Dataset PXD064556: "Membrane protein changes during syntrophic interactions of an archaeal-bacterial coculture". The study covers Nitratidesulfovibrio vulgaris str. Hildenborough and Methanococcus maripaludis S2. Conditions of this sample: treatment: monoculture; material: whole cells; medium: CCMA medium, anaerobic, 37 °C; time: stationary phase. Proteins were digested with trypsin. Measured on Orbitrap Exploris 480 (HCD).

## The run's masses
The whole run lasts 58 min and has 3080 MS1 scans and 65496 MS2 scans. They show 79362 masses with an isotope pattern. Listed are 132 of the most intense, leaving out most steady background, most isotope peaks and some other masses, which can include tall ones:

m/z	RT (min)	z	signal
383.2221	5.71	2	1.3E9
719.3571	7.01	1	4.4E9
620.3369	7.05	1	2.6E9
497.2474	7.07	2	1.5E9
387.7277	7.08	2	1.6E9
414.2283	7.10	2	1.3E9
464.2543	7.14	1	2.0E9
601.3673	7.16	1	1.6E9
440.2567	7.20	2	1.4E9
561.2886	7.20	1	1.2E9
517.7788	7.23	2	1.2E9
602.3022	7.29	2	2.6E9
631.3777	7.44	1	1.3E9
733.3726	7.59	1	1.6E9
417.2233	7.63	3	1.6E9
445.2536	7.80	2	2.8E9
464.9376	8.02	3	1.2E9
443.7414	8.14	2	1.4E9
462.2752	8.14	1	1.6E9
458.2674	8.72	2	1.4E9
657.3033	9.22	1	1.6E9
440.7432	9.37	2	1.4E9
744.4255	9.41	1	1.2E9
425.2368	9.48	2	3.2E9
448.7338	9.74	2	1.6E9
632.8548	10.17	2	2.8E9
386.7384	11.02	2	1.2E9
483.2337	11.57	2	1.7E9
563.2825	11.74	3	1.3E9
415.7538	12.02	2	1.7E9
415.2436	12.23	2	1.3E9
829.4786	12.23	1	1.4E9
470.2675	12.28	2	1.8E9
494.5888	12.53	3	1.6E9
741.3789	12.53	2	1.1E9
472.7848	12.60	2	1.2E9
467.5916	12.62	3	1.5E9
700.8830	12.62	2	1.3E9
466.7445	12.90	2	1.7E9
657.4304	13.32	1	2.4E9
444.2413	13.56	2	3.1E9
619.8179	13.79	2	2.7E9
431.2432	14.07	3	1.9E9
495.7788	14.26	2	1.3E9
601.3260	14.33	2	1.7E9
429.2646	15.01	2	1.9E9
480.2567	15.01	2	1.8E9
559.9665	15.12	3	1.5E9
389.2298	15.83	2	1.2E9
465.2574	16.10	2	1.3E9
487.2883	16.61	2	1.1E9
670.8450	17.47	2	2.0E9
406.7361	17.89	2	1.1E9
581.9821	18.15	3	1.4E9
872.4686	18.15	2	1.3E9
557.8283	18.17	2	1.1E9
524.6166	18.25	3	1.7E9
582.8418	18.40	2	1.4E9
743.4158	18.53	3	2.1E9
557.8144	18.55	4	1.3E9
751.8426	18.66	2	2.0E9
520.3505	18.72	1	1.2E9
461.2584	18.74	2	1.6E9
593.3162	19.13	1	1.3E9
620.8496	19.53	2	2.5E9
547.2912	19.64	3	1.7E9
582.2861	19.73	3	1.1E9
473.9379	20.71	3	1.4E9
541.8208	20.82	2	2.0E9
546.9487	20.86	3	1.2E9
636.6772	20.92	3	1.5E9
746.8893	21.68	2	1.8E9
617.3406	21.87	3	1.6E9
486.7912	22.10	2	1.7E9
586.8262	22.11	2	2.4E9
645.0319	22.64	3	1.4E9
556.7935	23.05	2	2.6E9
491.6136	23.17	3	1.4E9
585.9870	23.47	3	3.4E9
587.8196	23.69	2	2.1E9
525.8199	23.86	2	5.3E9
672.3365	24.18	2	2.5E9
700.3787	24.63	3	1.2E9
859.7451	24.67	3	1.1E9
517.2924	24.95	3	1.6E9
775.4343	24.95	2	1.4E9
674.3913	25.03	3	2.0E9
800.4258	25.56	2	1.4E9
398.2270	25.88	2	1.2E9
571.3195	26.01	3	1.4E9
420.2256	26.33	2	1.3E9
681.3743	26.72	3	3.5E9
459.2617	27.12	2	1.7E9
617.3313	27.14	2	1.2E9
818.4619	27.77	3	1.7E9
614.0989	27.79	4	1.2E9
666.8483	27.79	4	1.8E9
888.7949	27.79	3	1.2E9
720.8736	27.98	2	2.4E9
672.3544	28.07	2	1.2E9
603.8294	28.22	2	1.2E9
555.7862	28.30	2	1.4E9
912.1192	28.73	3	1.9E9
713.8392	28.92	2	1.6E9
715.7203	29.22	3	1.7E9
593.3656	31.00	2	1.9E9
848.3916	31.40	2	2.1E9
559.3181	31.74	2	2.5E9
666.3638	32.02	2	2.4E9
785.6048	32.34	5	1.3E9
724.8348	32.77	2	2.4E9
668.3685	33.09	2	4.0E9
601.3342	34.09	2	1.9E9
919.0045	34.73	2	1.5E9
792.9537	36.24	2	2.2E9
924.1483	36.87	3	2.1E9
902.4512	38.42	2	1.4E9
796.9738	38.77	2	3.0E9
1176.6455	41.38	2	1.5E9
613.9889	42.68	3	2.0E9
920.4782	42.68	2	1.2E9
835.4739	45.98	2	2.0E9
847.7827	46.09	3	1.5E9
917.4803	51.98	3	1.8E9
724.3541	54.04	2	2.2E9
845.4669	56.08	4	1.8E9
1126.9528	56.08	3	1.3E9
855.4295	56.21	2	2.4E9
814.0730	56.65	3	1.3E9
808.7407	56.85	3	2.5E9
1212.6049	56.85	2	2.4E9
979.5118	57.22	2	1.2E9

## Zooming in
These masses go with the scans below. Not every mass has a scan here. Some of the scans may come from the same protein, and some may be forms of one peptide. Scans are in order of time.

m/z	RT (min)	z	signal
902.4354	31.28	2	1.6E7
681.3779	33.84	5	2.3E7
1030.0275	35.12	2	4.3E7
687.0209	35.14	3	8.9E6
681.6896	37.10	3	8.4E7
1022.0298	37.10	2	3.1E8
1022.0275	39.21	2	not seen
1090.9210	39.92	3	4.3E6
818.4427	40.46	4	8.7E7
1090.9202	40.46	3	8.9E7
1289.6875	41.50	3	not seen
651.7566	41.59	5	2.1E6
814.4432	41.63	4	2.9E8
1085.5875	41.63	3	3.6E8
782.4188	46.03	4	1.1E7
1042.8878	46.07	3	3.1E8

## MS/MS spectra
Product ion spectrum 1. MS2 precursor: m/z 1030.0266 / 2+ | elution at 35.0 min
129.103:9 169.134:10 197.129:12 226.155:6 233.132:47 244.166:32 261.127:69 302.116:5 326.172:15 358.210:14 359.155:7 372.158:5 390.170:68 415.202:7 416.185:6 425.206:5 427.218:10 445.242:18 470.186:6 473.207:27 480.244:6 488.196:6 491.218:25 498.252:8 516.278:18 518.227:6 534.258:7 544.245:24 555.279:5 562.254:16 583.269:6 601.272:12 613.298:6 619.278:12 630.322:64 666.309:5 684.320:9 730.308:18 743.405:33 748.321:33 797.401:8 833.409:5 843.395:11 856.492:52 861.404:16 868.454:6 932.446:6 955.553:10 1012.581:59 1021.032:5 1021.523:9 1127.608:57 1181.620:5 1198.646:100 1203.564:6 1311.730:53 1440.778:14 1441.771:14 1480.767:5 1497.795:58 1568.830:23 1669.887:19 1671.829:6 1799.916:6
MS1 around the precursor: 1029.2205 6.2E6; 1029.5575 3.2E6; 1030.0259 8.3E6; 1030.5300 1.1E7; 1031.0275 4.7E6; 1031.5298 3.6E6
Fragment matches:
244.17 → y2
358.21 → y3
445.24 → y4
516.28 → y5
630.32 → y6
743.41 → y7
856.49 → y8
955.55 → y9
1012.58 → y10
1127.61 → y11
1198.65 → y12
1311.73 → y13
1440.78 → y14
1497.80 → y15
1568.83 → y16
1669.89 → y17
261.13 → b2
390.17 → b3
491.22 → b4
562.25 → b5
619.28 → b6
748.32 → b7
861.40 → b8
932.45 → b9
1203.56 → b12
129.10 → y1-H2O
226.16 → y2-H2O
613.30 → y6-NH3
1181.62 → y12-NH3
1480.77 → y15-NH3
197.13 → b2-CH4SO
326.17 → b3-CH4SO
372.16 → b3-H2O
427.22 → b4-CH4SO
473.21 → b4-H2O
544.25 → b5-H2O
555.28 → b6-CH4SO
601.27 → b6-H2O
684.32 → b7-CH4SO
730.31 → b7-H2O
797.40 → b8-CH4SO
843.40 → b8-H2O
233.13 → a2
534.26 → a5
833.41 → a8
359.16 → int ETAG
1441.77 → y14 M+1
Sequence: M(ox)LETAGEIADGVLINASNPK
ID confidence: almost certain, 99%
Alternative assignments: none in contention

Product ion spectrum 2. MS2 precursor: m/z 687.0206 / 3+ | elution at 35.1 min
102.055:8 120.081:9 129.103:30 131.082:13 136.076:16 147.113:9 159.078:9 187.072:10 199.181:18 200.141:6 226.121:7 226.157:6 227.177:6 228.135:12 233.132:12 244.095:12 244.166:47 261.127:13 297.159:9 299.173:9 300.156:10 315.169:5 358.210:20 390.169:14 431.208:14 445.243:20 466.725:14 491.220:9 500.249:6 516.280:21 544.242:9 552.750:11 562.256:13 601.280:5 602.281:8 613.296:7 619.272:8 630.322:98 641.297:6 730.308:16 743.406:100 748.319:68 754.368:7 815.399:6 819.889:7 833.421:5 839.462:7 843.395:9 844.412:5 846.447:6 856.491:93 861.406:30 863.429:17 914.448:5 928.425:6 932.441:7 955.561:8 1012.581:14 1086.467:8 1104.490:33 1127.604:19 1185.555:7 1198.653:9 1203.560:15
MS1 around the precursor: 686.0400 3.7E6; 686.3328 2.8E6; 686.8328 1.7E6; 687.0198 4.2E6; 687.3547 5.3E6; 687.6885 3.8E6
The same neutral mass as scan 1, in a different charge state and at about the same time. Recurring here: that scan's y5, y6, y7, y8, y9, y10, y11 and y12.
Fragment matches:
147.11 → y1
244.17 → y2
358.21 → y3
445.24 → y4
516.28 → y5
630.32 → y6
743.41 → y7
856.49 → y8
955.56 → y9
1012.58 → y10
1127.60 → y11
1198.65 → y12
261.13 → b2
390.17 → b3
491.22 → b4
562.26 → b5
619.27 → b6
748.32 → b7
861.41 → b8
932.44 → b9
1104.49 → b11
1203.56 → b12
129.10 → y1-H2O
226.16 → y2-H2O
613.30 → y6-NH3
839.46 → y8-NH3
544.24 → b5-H2O
730.31 → b7-H2O
843.40 → b8-H2O
1185.56 → b12-H2O
233.13 → a2
131.08 → int AS-CO
159.08 → int AS
187.07 → int GE
199.18 → int LI-CO
200.14 → int IN-CO
227.18 → int LI
228.14 → int IN
244.10 → int ADG
299.17 → int INA
300.16 → int GEI
102.06 → imm E
Sequence: M(ox)LETAGEIADGVLINASNPK
ID confidence: almost certain, 99%
Alternative assignments: none in contention

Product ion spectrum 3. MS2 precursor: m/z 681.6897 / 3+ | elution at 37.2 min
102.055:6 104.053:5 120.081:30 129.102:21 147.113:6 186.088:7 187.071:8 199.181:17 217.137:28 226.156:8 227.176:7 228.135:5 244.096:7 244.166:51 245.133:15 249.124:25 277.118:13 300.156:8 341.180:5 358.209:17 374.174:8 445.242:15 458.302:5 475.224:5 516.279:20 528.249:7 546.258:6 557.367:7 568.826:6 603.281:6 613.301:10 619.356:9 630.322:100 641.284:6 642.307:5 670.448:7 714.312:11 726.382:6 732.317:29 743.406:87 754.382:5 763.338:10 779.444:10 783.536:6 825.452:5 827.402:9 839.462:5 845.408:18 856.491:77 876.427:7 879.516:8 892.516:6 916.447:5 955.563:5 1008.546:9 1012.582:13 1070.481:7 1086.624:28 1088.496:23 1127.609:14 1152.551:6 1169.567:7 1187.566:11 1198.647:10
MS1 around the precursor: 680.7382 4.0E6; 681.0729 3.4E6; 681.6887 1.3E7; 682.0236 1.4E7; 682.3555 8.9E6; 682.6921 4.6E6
Relative to scan 1, this peptide measures about 15.99 Da lighter. The peaks in common include scan 1's y5, y6, y7, y8, y9, y10, y11 and y12. Shifted by that mass: that scan's b2 to 245.13, b3 to 374.17, b4 to 475.22, b5 to 546.26, b6 to 603.28.
Fragment matches:
147.11 → y1
244.17 → y2
358.21 → y3
445.24 → y4
516.28 → y5
630.32 → y6
743.41 → y7
856.49 → y8
955.56 → y9
1012.58 → y10
1127.61 → y11
1198.65 → y12
245.13 → b2
374.17 → b3
475.22 → b4
546.26 → b5
603.28 → b6
845.41 → b8
916.45 → b9
1088.50 → b11
1187.57 → b12
129.10 → y1-H2O
226.16 → y2-H2O
341.18 → y3-NH3
613.30 → y6-NH3
726.38 → y7-NH3
839.46 → y8-NH3
528.25 → b5-H2O
714.31 → b7-H2O
827.40 → b8-H2O
1070.48 → b11-H2O
217.14 → a2
186.09 → int NA
187.07 → int GE
199.18 → int LI-CO
227.18 → int LI
228.14 → int IN
244.10 → int ADG
300.16 → int GEI
102.06 → imm E
104.05 → imm M
Sequence: MLETAGEIADGVLINASNPK
ID confidence: almost certain, 99%
Alternative assignments: none in contention

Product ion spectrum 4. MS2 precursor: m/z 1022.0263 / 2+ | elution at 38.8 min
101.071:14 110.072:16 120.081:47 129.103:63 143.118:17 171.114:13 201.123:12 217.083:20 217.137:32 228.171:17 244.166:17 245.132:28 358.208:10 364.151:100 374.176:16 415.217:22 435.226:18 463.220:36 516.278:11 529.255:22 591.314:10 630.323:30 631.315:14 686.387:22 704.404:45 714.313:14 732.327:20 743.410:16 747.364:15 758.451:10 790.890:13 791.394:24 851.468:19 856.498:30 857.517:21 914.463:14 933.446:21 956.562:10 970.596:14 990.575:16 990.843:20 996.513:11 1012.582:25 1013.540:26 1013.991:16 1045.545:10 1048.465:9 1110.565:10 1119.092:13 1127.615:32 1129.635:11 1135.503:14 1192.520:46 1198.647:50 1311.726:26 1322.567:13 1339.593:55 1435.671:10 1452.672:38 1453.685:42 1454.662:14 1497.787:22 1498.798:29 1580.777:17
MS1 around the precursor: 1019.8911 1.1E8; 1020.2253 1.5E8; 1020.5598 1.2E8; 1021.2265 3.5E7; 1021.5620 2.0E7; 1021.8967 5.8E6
Same neutral mass as scan 3, in a different charge state, but 2 min later. The peaks in common include scan 3's y3, y5, y6, y7, y8, y10, y11 and y12.
Fragment matches:
244.17 → y2
358.21 → y3
516.28 → y5
630.32 → y6
743.41 → y7
856.50 → y8
1012.58 → y10
1127.62 → y11
1198.65 → y12
1311.73 → y13
1497.79 → y15
245.13 → b2
374.18 → b3
732.33 → b7
129.10 → y1-H2O
1110.57 → y11-NH3
591.31 → y12-NH3^2+
714.31 → b7-H2O
1580.78 → b16-H2O
217.14 → a2
1498.80 → y15 M+1
Sequence: MLETAGEIADGVLINASNPK
ID confidence: almost certain, 99%
Alternative assignments: none in contention

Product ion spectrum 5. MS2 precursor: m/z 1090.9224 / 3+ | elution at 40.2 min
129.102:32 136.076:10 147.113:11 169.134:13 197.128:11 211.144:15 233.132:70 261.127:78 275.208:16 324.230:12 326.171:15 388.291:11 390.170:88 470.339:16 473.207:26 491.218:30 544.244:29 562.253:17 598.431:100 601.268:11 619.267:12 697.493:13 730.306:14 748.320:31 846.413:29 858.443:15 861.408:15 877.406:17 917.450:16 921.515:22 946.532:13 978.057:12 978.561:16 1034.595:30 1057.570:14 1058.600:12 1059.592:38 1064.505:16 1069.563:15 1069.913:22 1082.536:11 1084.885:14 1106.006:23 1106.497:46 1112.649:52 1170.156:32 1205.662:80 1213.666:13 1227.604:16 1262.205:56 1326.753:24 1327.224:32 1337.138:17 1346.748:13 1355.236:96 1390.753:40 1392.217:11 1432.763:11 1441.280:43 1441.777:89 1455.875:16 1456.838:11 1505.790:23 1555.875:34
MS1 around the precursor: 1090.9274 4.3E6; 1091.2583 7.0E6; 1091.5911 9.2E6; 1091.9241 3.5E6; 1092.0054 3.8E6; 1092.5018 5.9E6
Against scan 2, the neutral mass is about 1211.71 Da heavier. Shared peaks include that scan's b2, b3, b4, b5, b6, b7, b8 and y1. Shifted by that mass: scan 2's y2 to 1455.88 (y13 here).
Fragment matches:
147.11 → y1
275.21 → y2
388.29 → y3
598.43 → y5
697.49 → y6
1455.88 → y13
921.52 → y17^2+
978.06 → y18^2+
1034.60 → y19^2+
1112.65 → y21^2+
1170.16 → y22^2+
1205.66 → y23^2+
1262.21 → y24^2+
1326.75 → y25^2+
1355.24 → y26^2+
1390.75 → y27^2+
1441.28 → y28^2+
1505.79 → y29^2+
261.13 → b2
390.17 → b3
491.22 → b4
562.25 → b5
619.27 → b6
748.32 → b7
861.41 → b8
1337.14 → b26^2+
129.10 → y1-H2O
1213.67 → y11-NH3
1346.75 → y26-NH3^2+
1432.76 → y28-NH3^2+
197.13 → b2-CH4SO
326.17 → b3-CH4SO
473.21 → b4-H2O
544.24 → b5-H2O
601.27 → b6-H2O
730.31 → b7-H2O
233.13 → a2
211.14 → int PL
324.23 → int PLI
978.56 → y18^2+ M+1
1441.78 → y28^2+ M+1
Sequence: M(ox)LETAGEIADGVLINASNPKDFEAAVPLIKK
ID confidence: almost certain, 99%
Alternative assignments: none in contention

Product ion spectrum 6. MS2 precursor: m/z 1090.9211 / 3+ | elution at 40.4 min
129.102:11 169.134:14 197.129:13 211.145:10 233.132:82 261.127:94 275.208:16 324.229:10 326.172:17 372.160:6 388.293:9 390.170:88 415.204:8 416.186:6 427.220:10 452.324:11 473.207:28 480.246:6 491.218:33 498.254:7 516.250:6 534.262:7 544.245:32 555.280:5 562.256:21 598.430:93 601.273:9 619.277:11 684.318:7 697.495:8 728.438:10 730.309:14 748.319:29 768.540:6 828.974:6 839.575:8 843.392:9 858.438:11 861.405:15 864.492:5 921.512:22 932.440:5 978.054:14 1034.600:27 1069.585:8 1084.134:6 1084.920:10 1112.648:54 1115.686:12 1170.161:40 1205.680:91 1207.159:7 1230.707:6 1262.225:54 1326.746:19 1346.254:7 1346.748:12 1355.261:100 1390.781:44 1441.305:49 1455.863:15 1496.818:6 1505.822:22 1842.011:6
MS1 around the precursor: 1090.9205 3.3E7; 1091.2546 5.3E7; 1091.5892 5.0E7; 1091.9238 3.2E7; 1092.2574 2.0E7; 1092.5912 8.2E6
The same precursor as scan 5 and at about the same time. The peaks in common include scan 5's y22^2+, y23^2+, y24^2+, y25^2+, y26^2+, y27^2+, y28^2+ and y29^2+.
Fragment matches:
275.21 → y2
388.29 → y3
598.43 → y5
697.50 → y6
768.54 → y7
839.58 → y8
1115.69 → y10
1230.71 → y11
1455.86 → y13
728.44 → y13^2+
828.97 → y15^2+
864.49 → y16^2+
1842.01 → y17
921.51 → y17^2+
978.05 → y18^2+
1034.60 → y19^2+
1084.13 → y20^2+
1112.65 → y21^2+
1170.16 → y22^2+
1205.68 → y23^2+
1262.23 → y24^2+
1326.75 → y25^2+
1355.26 → y26^2+
1390.78 → y27^2+
1441.31 → y28^2+
1505.82 → y29^2+
261.13 → b2
390.17 → b3
491.22 → b4
562.26 → b5
619.28 → b6
748.32 → b7
861.41 → b8
932.44 → b9
129.10 → y1-H2O
1346.25 → y26-H2O^2+
1346.75 → y26-NH3^2+
1496.82 → y29-H2O^2+
197.13 → b2-CH4SO
326.17 → b3-CH4SO
372.16 → b3-H2O
427.22 → b4-CH4SO
473.21 → b4-H2O
498.25 → b5-CH4SO
544.25 → b5-H2O
555.28 → b6-CH4SO
601.27 → b6-H2O
684.32 → b7-CH4SO
730.31 → b7-H2O
843.39 → b8-H2O
233.13 → a2
534.26 → a5
1069.59 → precursor-CH4SO^3+
1084.92 → precursor-H2O^3+
211.15 → int PL
324.23 → int PLI
452.32 → int PLIK
Sequence: M(ox)LETAGEIADGVLINASNPKDFEAAVPLIKK
ID confidence: almost certain, 99%
Alternative assignments: none in contention

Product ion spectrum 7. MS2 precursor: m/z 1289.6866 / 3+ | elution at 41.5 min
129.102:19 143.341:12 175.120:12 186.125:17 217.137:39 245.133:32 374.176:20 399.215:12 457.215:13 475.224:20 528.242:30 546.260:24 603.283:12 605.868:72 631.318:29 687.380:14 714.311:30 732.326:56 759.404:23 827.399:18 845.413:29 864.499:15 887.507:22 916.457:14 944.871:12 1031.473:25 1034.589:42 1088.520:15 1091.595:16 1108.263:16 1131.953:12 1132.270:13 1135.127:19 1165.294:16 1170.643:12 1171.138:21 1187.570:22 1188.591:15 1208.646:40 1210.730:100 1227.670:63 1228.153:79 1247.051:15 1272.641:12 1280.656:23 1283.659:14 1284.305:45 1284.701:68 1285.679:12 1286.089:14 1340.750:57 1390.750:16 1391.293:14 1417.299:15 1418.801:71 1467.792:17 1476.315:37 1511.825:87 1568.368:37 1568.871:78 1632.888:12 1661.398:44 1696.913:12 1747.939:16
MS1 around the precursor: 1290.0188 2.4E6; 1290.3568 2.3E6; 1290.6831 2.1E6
Against scan 3, this peptide measures about 1823.99 Da heavier. The peaks in common include scan 3's b2, b3, b4, b5, b6, b8, b9 and b12.
Fragment matches:
175.12 → y1
631.32 → y7
759.40 → y8
887.51 → y9
1210.73 → y12
605.87 → y12^2+
864.50 → y17^2+
1034.59 → y20^2+
1091.60 → y21^2+
1135.13 → y22^2+
1170.64 → y23^2+
1227.67 → y24^2+
1340.75 → y26^2+
1418.80 → y28^2+
1476.32 → y29^2+
1511.83 → y30^2+
1568.37 → y31^2+
1632.89 → y32^2+
1661.40 → y33^2+
1696.91 → y34^2+
1165.29 → y35^3+
245.13 → b2
374.18 → b3
475.22 → b4
546.26 → b5
603.28 → b6
732.33 → b7
845.41 → b8
916.46 → b9
1031.47 → b10
1187.57 → b12
1467.79 → y29-NH3^2+
457.22 → b4-H2O
714.31 → b7-H2O
827.40 → b8-H2O
217.14 → a2
186.13 → int KG
1171.14 → y23^2+ M+1
1568.87 → y31^2+ M+1
Sequence: MLETAGEIADGVLINASNPKDFEAAVPLIKKGAEAAGR
ID confidence: almost certain, 99%
Alternative assignments: none in contention

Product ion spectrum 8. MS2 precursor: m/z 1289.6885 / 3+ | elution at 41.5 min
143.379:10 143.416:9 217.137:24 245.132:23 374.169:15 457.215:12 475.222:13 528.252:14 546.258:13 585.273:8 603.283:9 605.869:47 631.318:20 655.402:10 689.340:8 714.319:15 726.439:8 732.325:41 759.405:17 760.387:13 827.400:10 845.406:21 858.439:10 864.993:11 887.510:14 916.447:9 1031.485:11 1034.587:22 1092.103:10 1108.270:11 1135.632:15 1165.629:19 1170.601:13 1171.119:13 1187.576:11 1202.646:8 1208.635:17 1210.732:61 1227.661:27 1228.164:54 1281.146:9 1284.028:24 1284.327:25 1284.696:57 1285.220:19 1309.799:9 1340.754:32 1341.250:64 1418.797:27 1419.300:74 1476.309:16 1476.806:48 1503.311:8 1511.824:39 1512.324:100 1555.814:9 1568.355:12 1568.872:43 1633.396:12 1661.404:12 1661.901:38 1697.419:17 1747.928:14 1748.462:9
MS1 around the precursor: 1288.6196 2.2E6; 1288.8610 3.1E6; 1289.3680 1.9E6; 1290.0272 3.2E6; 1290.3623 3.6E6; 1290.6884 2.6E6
The same precursor as scan 7 and at about the same time. Shared peaks include scan 7's y20^2+, y24^2+, y26^2+, y28^2+, y29^2+, y30^2+, y31^2+ and y33^2+.
Fragment matches:
631.32 → y7
759.41 → y8
887.51 → y9
1210.73 → y12
605.87 → y12^2+
1309.80 → y13
655.40 → y13^2+
726.44 → y15^2+
1034.59 → y20^2+
1227.66 → y24^2+
1340.75 → y26^2+
1418.80 → y28^2+
1476.31 → y29^2+
1511.82 → y30^2+
1568.36 → y31^2+
1661.40 → y33^2+
245.13 → b2
475.22 → b4
546.26 → b5
603.28 → b6
732.33 → b7
845.41 → b8
916.45 → b9
1031.49 → b10
1187.58 → b12
1503.31 → y30-NH3^2+
457.22 → b4-H2O
528.25 → b5-H2O
585.27 → b6-H2O
714.32 → b7-H2O
827.40 → b8-H2O
217.14 → a2
1284.03 → precursor-NH3^3+
1228.16 → y24^2+ M+1
1341.25 → y26^2+ M+1
1419.30 → y28^2+ M+1
1476.81 → y29^2+ M+1
1512.32 → y30^2+ M+1
1661.90 → y33^2+ M+1
Sequence: MLETAGEIADGVLINASNPKDFEAAVPLIKKGAEAAGR
ID confidence: highly likely, 90%
Alternative assignments: none in contention

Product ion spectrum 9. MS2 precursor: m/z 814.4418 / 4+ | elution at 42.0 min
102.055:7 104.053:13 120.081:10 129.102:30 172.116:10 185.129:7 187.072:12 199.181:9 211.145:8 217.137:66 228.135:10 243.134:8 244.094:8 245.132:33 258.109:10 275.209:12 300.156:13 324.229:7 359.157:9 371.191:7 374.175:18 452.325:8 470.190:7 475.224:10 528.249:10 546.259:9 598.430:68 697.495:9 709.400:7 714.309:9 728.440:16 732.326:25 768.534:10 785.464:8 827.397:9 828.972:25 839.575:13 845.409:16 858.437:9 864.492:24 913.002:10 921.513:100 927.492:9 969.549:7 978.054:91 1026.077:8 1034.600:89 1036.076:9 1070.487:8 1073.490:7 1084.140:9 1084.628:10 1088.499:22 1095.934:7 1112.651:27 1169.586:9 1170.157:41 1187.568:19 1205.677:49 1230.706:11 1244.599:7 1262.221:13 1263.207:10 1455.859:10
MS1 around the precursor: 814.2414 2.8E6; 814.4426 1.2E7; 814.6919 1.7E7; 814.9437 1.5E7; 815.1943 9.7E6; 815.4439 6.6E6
Relative to scan 6, this peptide measures about 16.00 Da lighter. The peaks in common include scan 6's y17^2+, y18^2+, y19^2+, y20^2+, y21^2+, y22^2+, y23^2+ and y24^2+. Shifted by that mass: that scan's b3 to 374.18, b4 to 475.22, b5 to 546.26, b7 to 732.33, b8 to 845.41.
Fragment matches:
275.21 → y2
598.43 → y5
697.50 → y6
768.53 → y7
839.58 → y8
1230.71 → y11
1455.86 → y13
728.44 → y13^2+
785.46 → y14^2+
828.97 → y15^2+
864.49 → y16^2+
921.51 → y17^2+
978.05 → y18^2+
1034.60 → y19^2+
1084.14 → y20^2+
1112.65 → y21^2+
1170.16 → y22^2+
1205.68 → y23^2+
1262.22 → y24^2+
245.13 → b2
374.18 → b3
475.22 → b4
546.26 → b5
732.33 → b7
845.41 → b8
1088.50 → b11
1187.57 → b12
129.10 → y1-H2O
913.00 → y17-NH3^2+
969.55 → y18-NH3^2+
1026.08 → y19-NH3^2+
528.25 → b5-H2O
714.31 → b7-H2O
827.40 → b8-H2O
1070.49 → b11-H2O
217.14 → a2
185.13 → int IA
187.07 → int GE
211.15 → int PL
228.14 → int IN
243.13 → int LE
244.09 → int ADG
258.11 → int AGE
300.16 → int GEI
324.23 → int PLI
359.16 → int ETAG
371.19 → int AGEI
452.33 → int PLIK
102.06 → imm E
104.05 → imm M
120.08 → imm F
Sequence: MLETAGEIADGVLINASNPKDFEAAVPLIKK
ID confidence: almost certain, 99%
Alternative assignments: none in contention

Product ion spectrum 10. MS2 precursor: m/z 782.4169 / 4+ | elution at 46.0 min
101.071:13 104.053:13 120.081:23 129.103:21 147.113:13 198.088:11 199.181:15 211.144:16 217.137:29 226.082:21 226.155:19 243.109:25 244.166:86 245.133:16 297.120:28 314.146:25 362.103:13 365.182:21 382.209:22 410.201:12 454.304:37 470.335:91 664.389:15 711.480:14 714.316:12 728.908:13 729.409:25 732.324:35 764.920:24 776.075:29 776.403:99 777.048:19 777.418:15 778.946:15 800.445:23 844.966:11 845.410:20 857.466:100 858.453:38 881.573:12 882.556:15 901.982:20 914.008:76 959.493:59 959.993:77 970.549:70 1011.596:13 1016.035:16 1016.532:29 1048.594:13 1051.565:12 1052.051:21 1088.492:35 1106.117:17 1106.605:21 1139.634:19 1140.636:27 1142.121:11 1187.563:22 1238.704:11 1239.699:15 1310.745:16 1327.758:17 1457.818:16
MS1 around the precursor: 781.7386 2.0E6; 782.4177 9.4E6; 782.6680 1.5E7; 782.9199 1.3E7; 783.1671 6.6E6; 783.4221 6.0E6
Relative to scan 9, the neutral mass is about 128.10 Da lighter. The peaks in common include scan 9's b2, b7, b8, b11 and b12. Moved by the same mass, divided by the ion's charge: scan 9's y2 to 147.11 (y1 here), y5 to 470.34 (y4 here), y8 to 711.48 (y7 here), y13 to 1327.76 (y12 here), y13^2+ to 664.39 (y12^2+ here).
Fragment matches:
147.11 → y1
470.34 → y4
711.48 → y7
1327.76 → y12
664.39 → y12^2+
764.92 → y14^2+
800.45 → y15^2+
857.47 → y16^2+
914.01 → y17^2+
970.55 → y18^2+
1048.59 → y20^2+
1106.12 → y21^2+
245.13 → b2
732.32 → b7
845.41 → b8
1088.49 → b11
1187.56 → b12
129.10 → y1-H2O
1310.75 → y12-NH3
714.32 → b7-H2O
217.14 → a2
104.05 → imm M
120.08 → imm F
Sequence: MLETAGEIADGVLINASNPKDFEAAVPLIK
ID confidence: almost certain, 99%
Alternative assignments: none in contention

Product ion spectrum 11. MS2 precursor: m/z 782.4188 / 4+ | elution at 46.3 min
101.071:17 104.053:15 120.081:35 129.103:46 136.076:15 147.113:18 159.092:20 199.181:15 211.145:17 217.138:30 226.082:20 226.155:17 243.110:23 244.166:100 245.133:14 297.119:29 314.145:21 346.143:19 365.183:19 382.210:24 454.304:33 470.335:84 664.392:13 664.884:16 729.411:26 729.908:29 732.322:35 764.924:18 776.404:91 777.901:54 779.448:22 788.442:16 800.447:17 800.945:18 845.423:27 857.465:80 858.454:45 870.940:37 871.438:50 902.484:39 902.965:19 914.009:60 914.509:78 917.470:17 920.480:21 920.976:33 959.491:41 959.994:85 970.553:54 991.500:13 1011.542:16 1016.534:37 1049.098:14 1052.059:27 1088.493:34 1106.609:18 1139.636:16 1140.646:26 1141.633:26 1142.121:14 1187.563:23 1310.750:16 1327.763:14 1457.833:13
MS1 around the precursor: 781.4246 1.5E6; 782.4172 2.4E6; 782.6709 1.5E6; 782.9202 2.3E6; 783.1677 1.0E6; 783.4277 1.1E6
Same precursor as scan 10 and at about the same time. Recurring here: that scan's y4, y12, y12^2+, y14^2+, y15^2+, y16^2+, y17^2+ and y18^2+.
Fragment matches:
147.11 → y1
470.34 → y4
1327.76 → y12
664.39 → y12^2+
764.92 → y14^2+
800.45 → y15^2+
857.47 → y16^2+
914.01 → y17^2+
970.55 → y18^2+
1141.63 → y22^2+
245.13 → b2
732.32 → b7
845.42 → b8
1088.49 → b11
1187.56 → b12
129.10 → y1-H2O
1310.75 → y12-NH3
217.14 → a2
777.90 → precursor-H2O^4+
104.05 → imm M
120.08 → imm F
800.95 → y15^2+ M+1
914.51 → y17^2+ M+1
Sequence: MLETAGEIADGVLINASNPKDFEAAVPLIK
ID confidence: highly likely, 90%
Alternative assignments: none in contention

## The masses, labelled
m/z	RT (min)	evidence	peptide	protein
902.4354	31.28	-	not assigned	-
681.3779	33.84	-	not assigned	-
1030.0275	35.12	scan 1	M(ox)LETAGEIADGVLINASNPK	mer
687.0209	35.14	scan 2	M(ox)LETAGEIADGVLINASNPK	mer
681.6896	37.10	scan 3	MLETAGEIADGVLINASNPK	mer
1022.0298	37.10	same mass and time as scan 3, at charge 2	MLETAGEIADGVLINASNPK	mer
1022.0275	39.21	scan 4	MLETAGEIADGVLINASNPK	mer
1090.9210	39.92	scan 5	M(ox)LETAGEIADGVLINASNPKDFEAAVPLIKK	mer
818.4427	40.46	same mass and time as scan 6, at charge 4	M(ox)LETAGEIADGVLINASNPKDFEAAVPLIKK	mer
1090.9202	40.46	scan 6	M(ox)LETAGEIADGVLINASNPKDFEAAVPLIKK	mer
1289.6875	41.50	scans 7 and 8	MLETAGEIADGVLINASNPKDFEAAVPLIKKGAEAAGR	mer
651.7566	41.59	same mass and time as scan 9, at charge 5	MLETAGEIADGVLINASNPKDFEAAVPLIKK	mer
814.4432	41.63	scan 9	MLETAGEIADGVLINASNPKDFEAAVPLIKK	mer
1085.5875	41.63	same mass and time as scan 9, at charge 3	MLETAGEIADGVLINASNPKDFEAAVPLIKK	mer
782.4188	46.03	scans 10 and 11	MLETAGEIADGVLINASNPKDFEAAVPLIK	mer
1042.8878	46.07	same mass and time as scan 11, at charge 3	MLETAGEIADGVLINASNPKDFEAAVPLIK	mer

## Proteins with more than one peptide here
- Scans 1, 2, 3, 4, 5, 6, 7, 8, 9, 10 and 11: 4 peptides of 5,10-methylenetetrahydromethanopterin reductase (mer, Q6M159). These scans cover residues 155-192 of its 320 residues.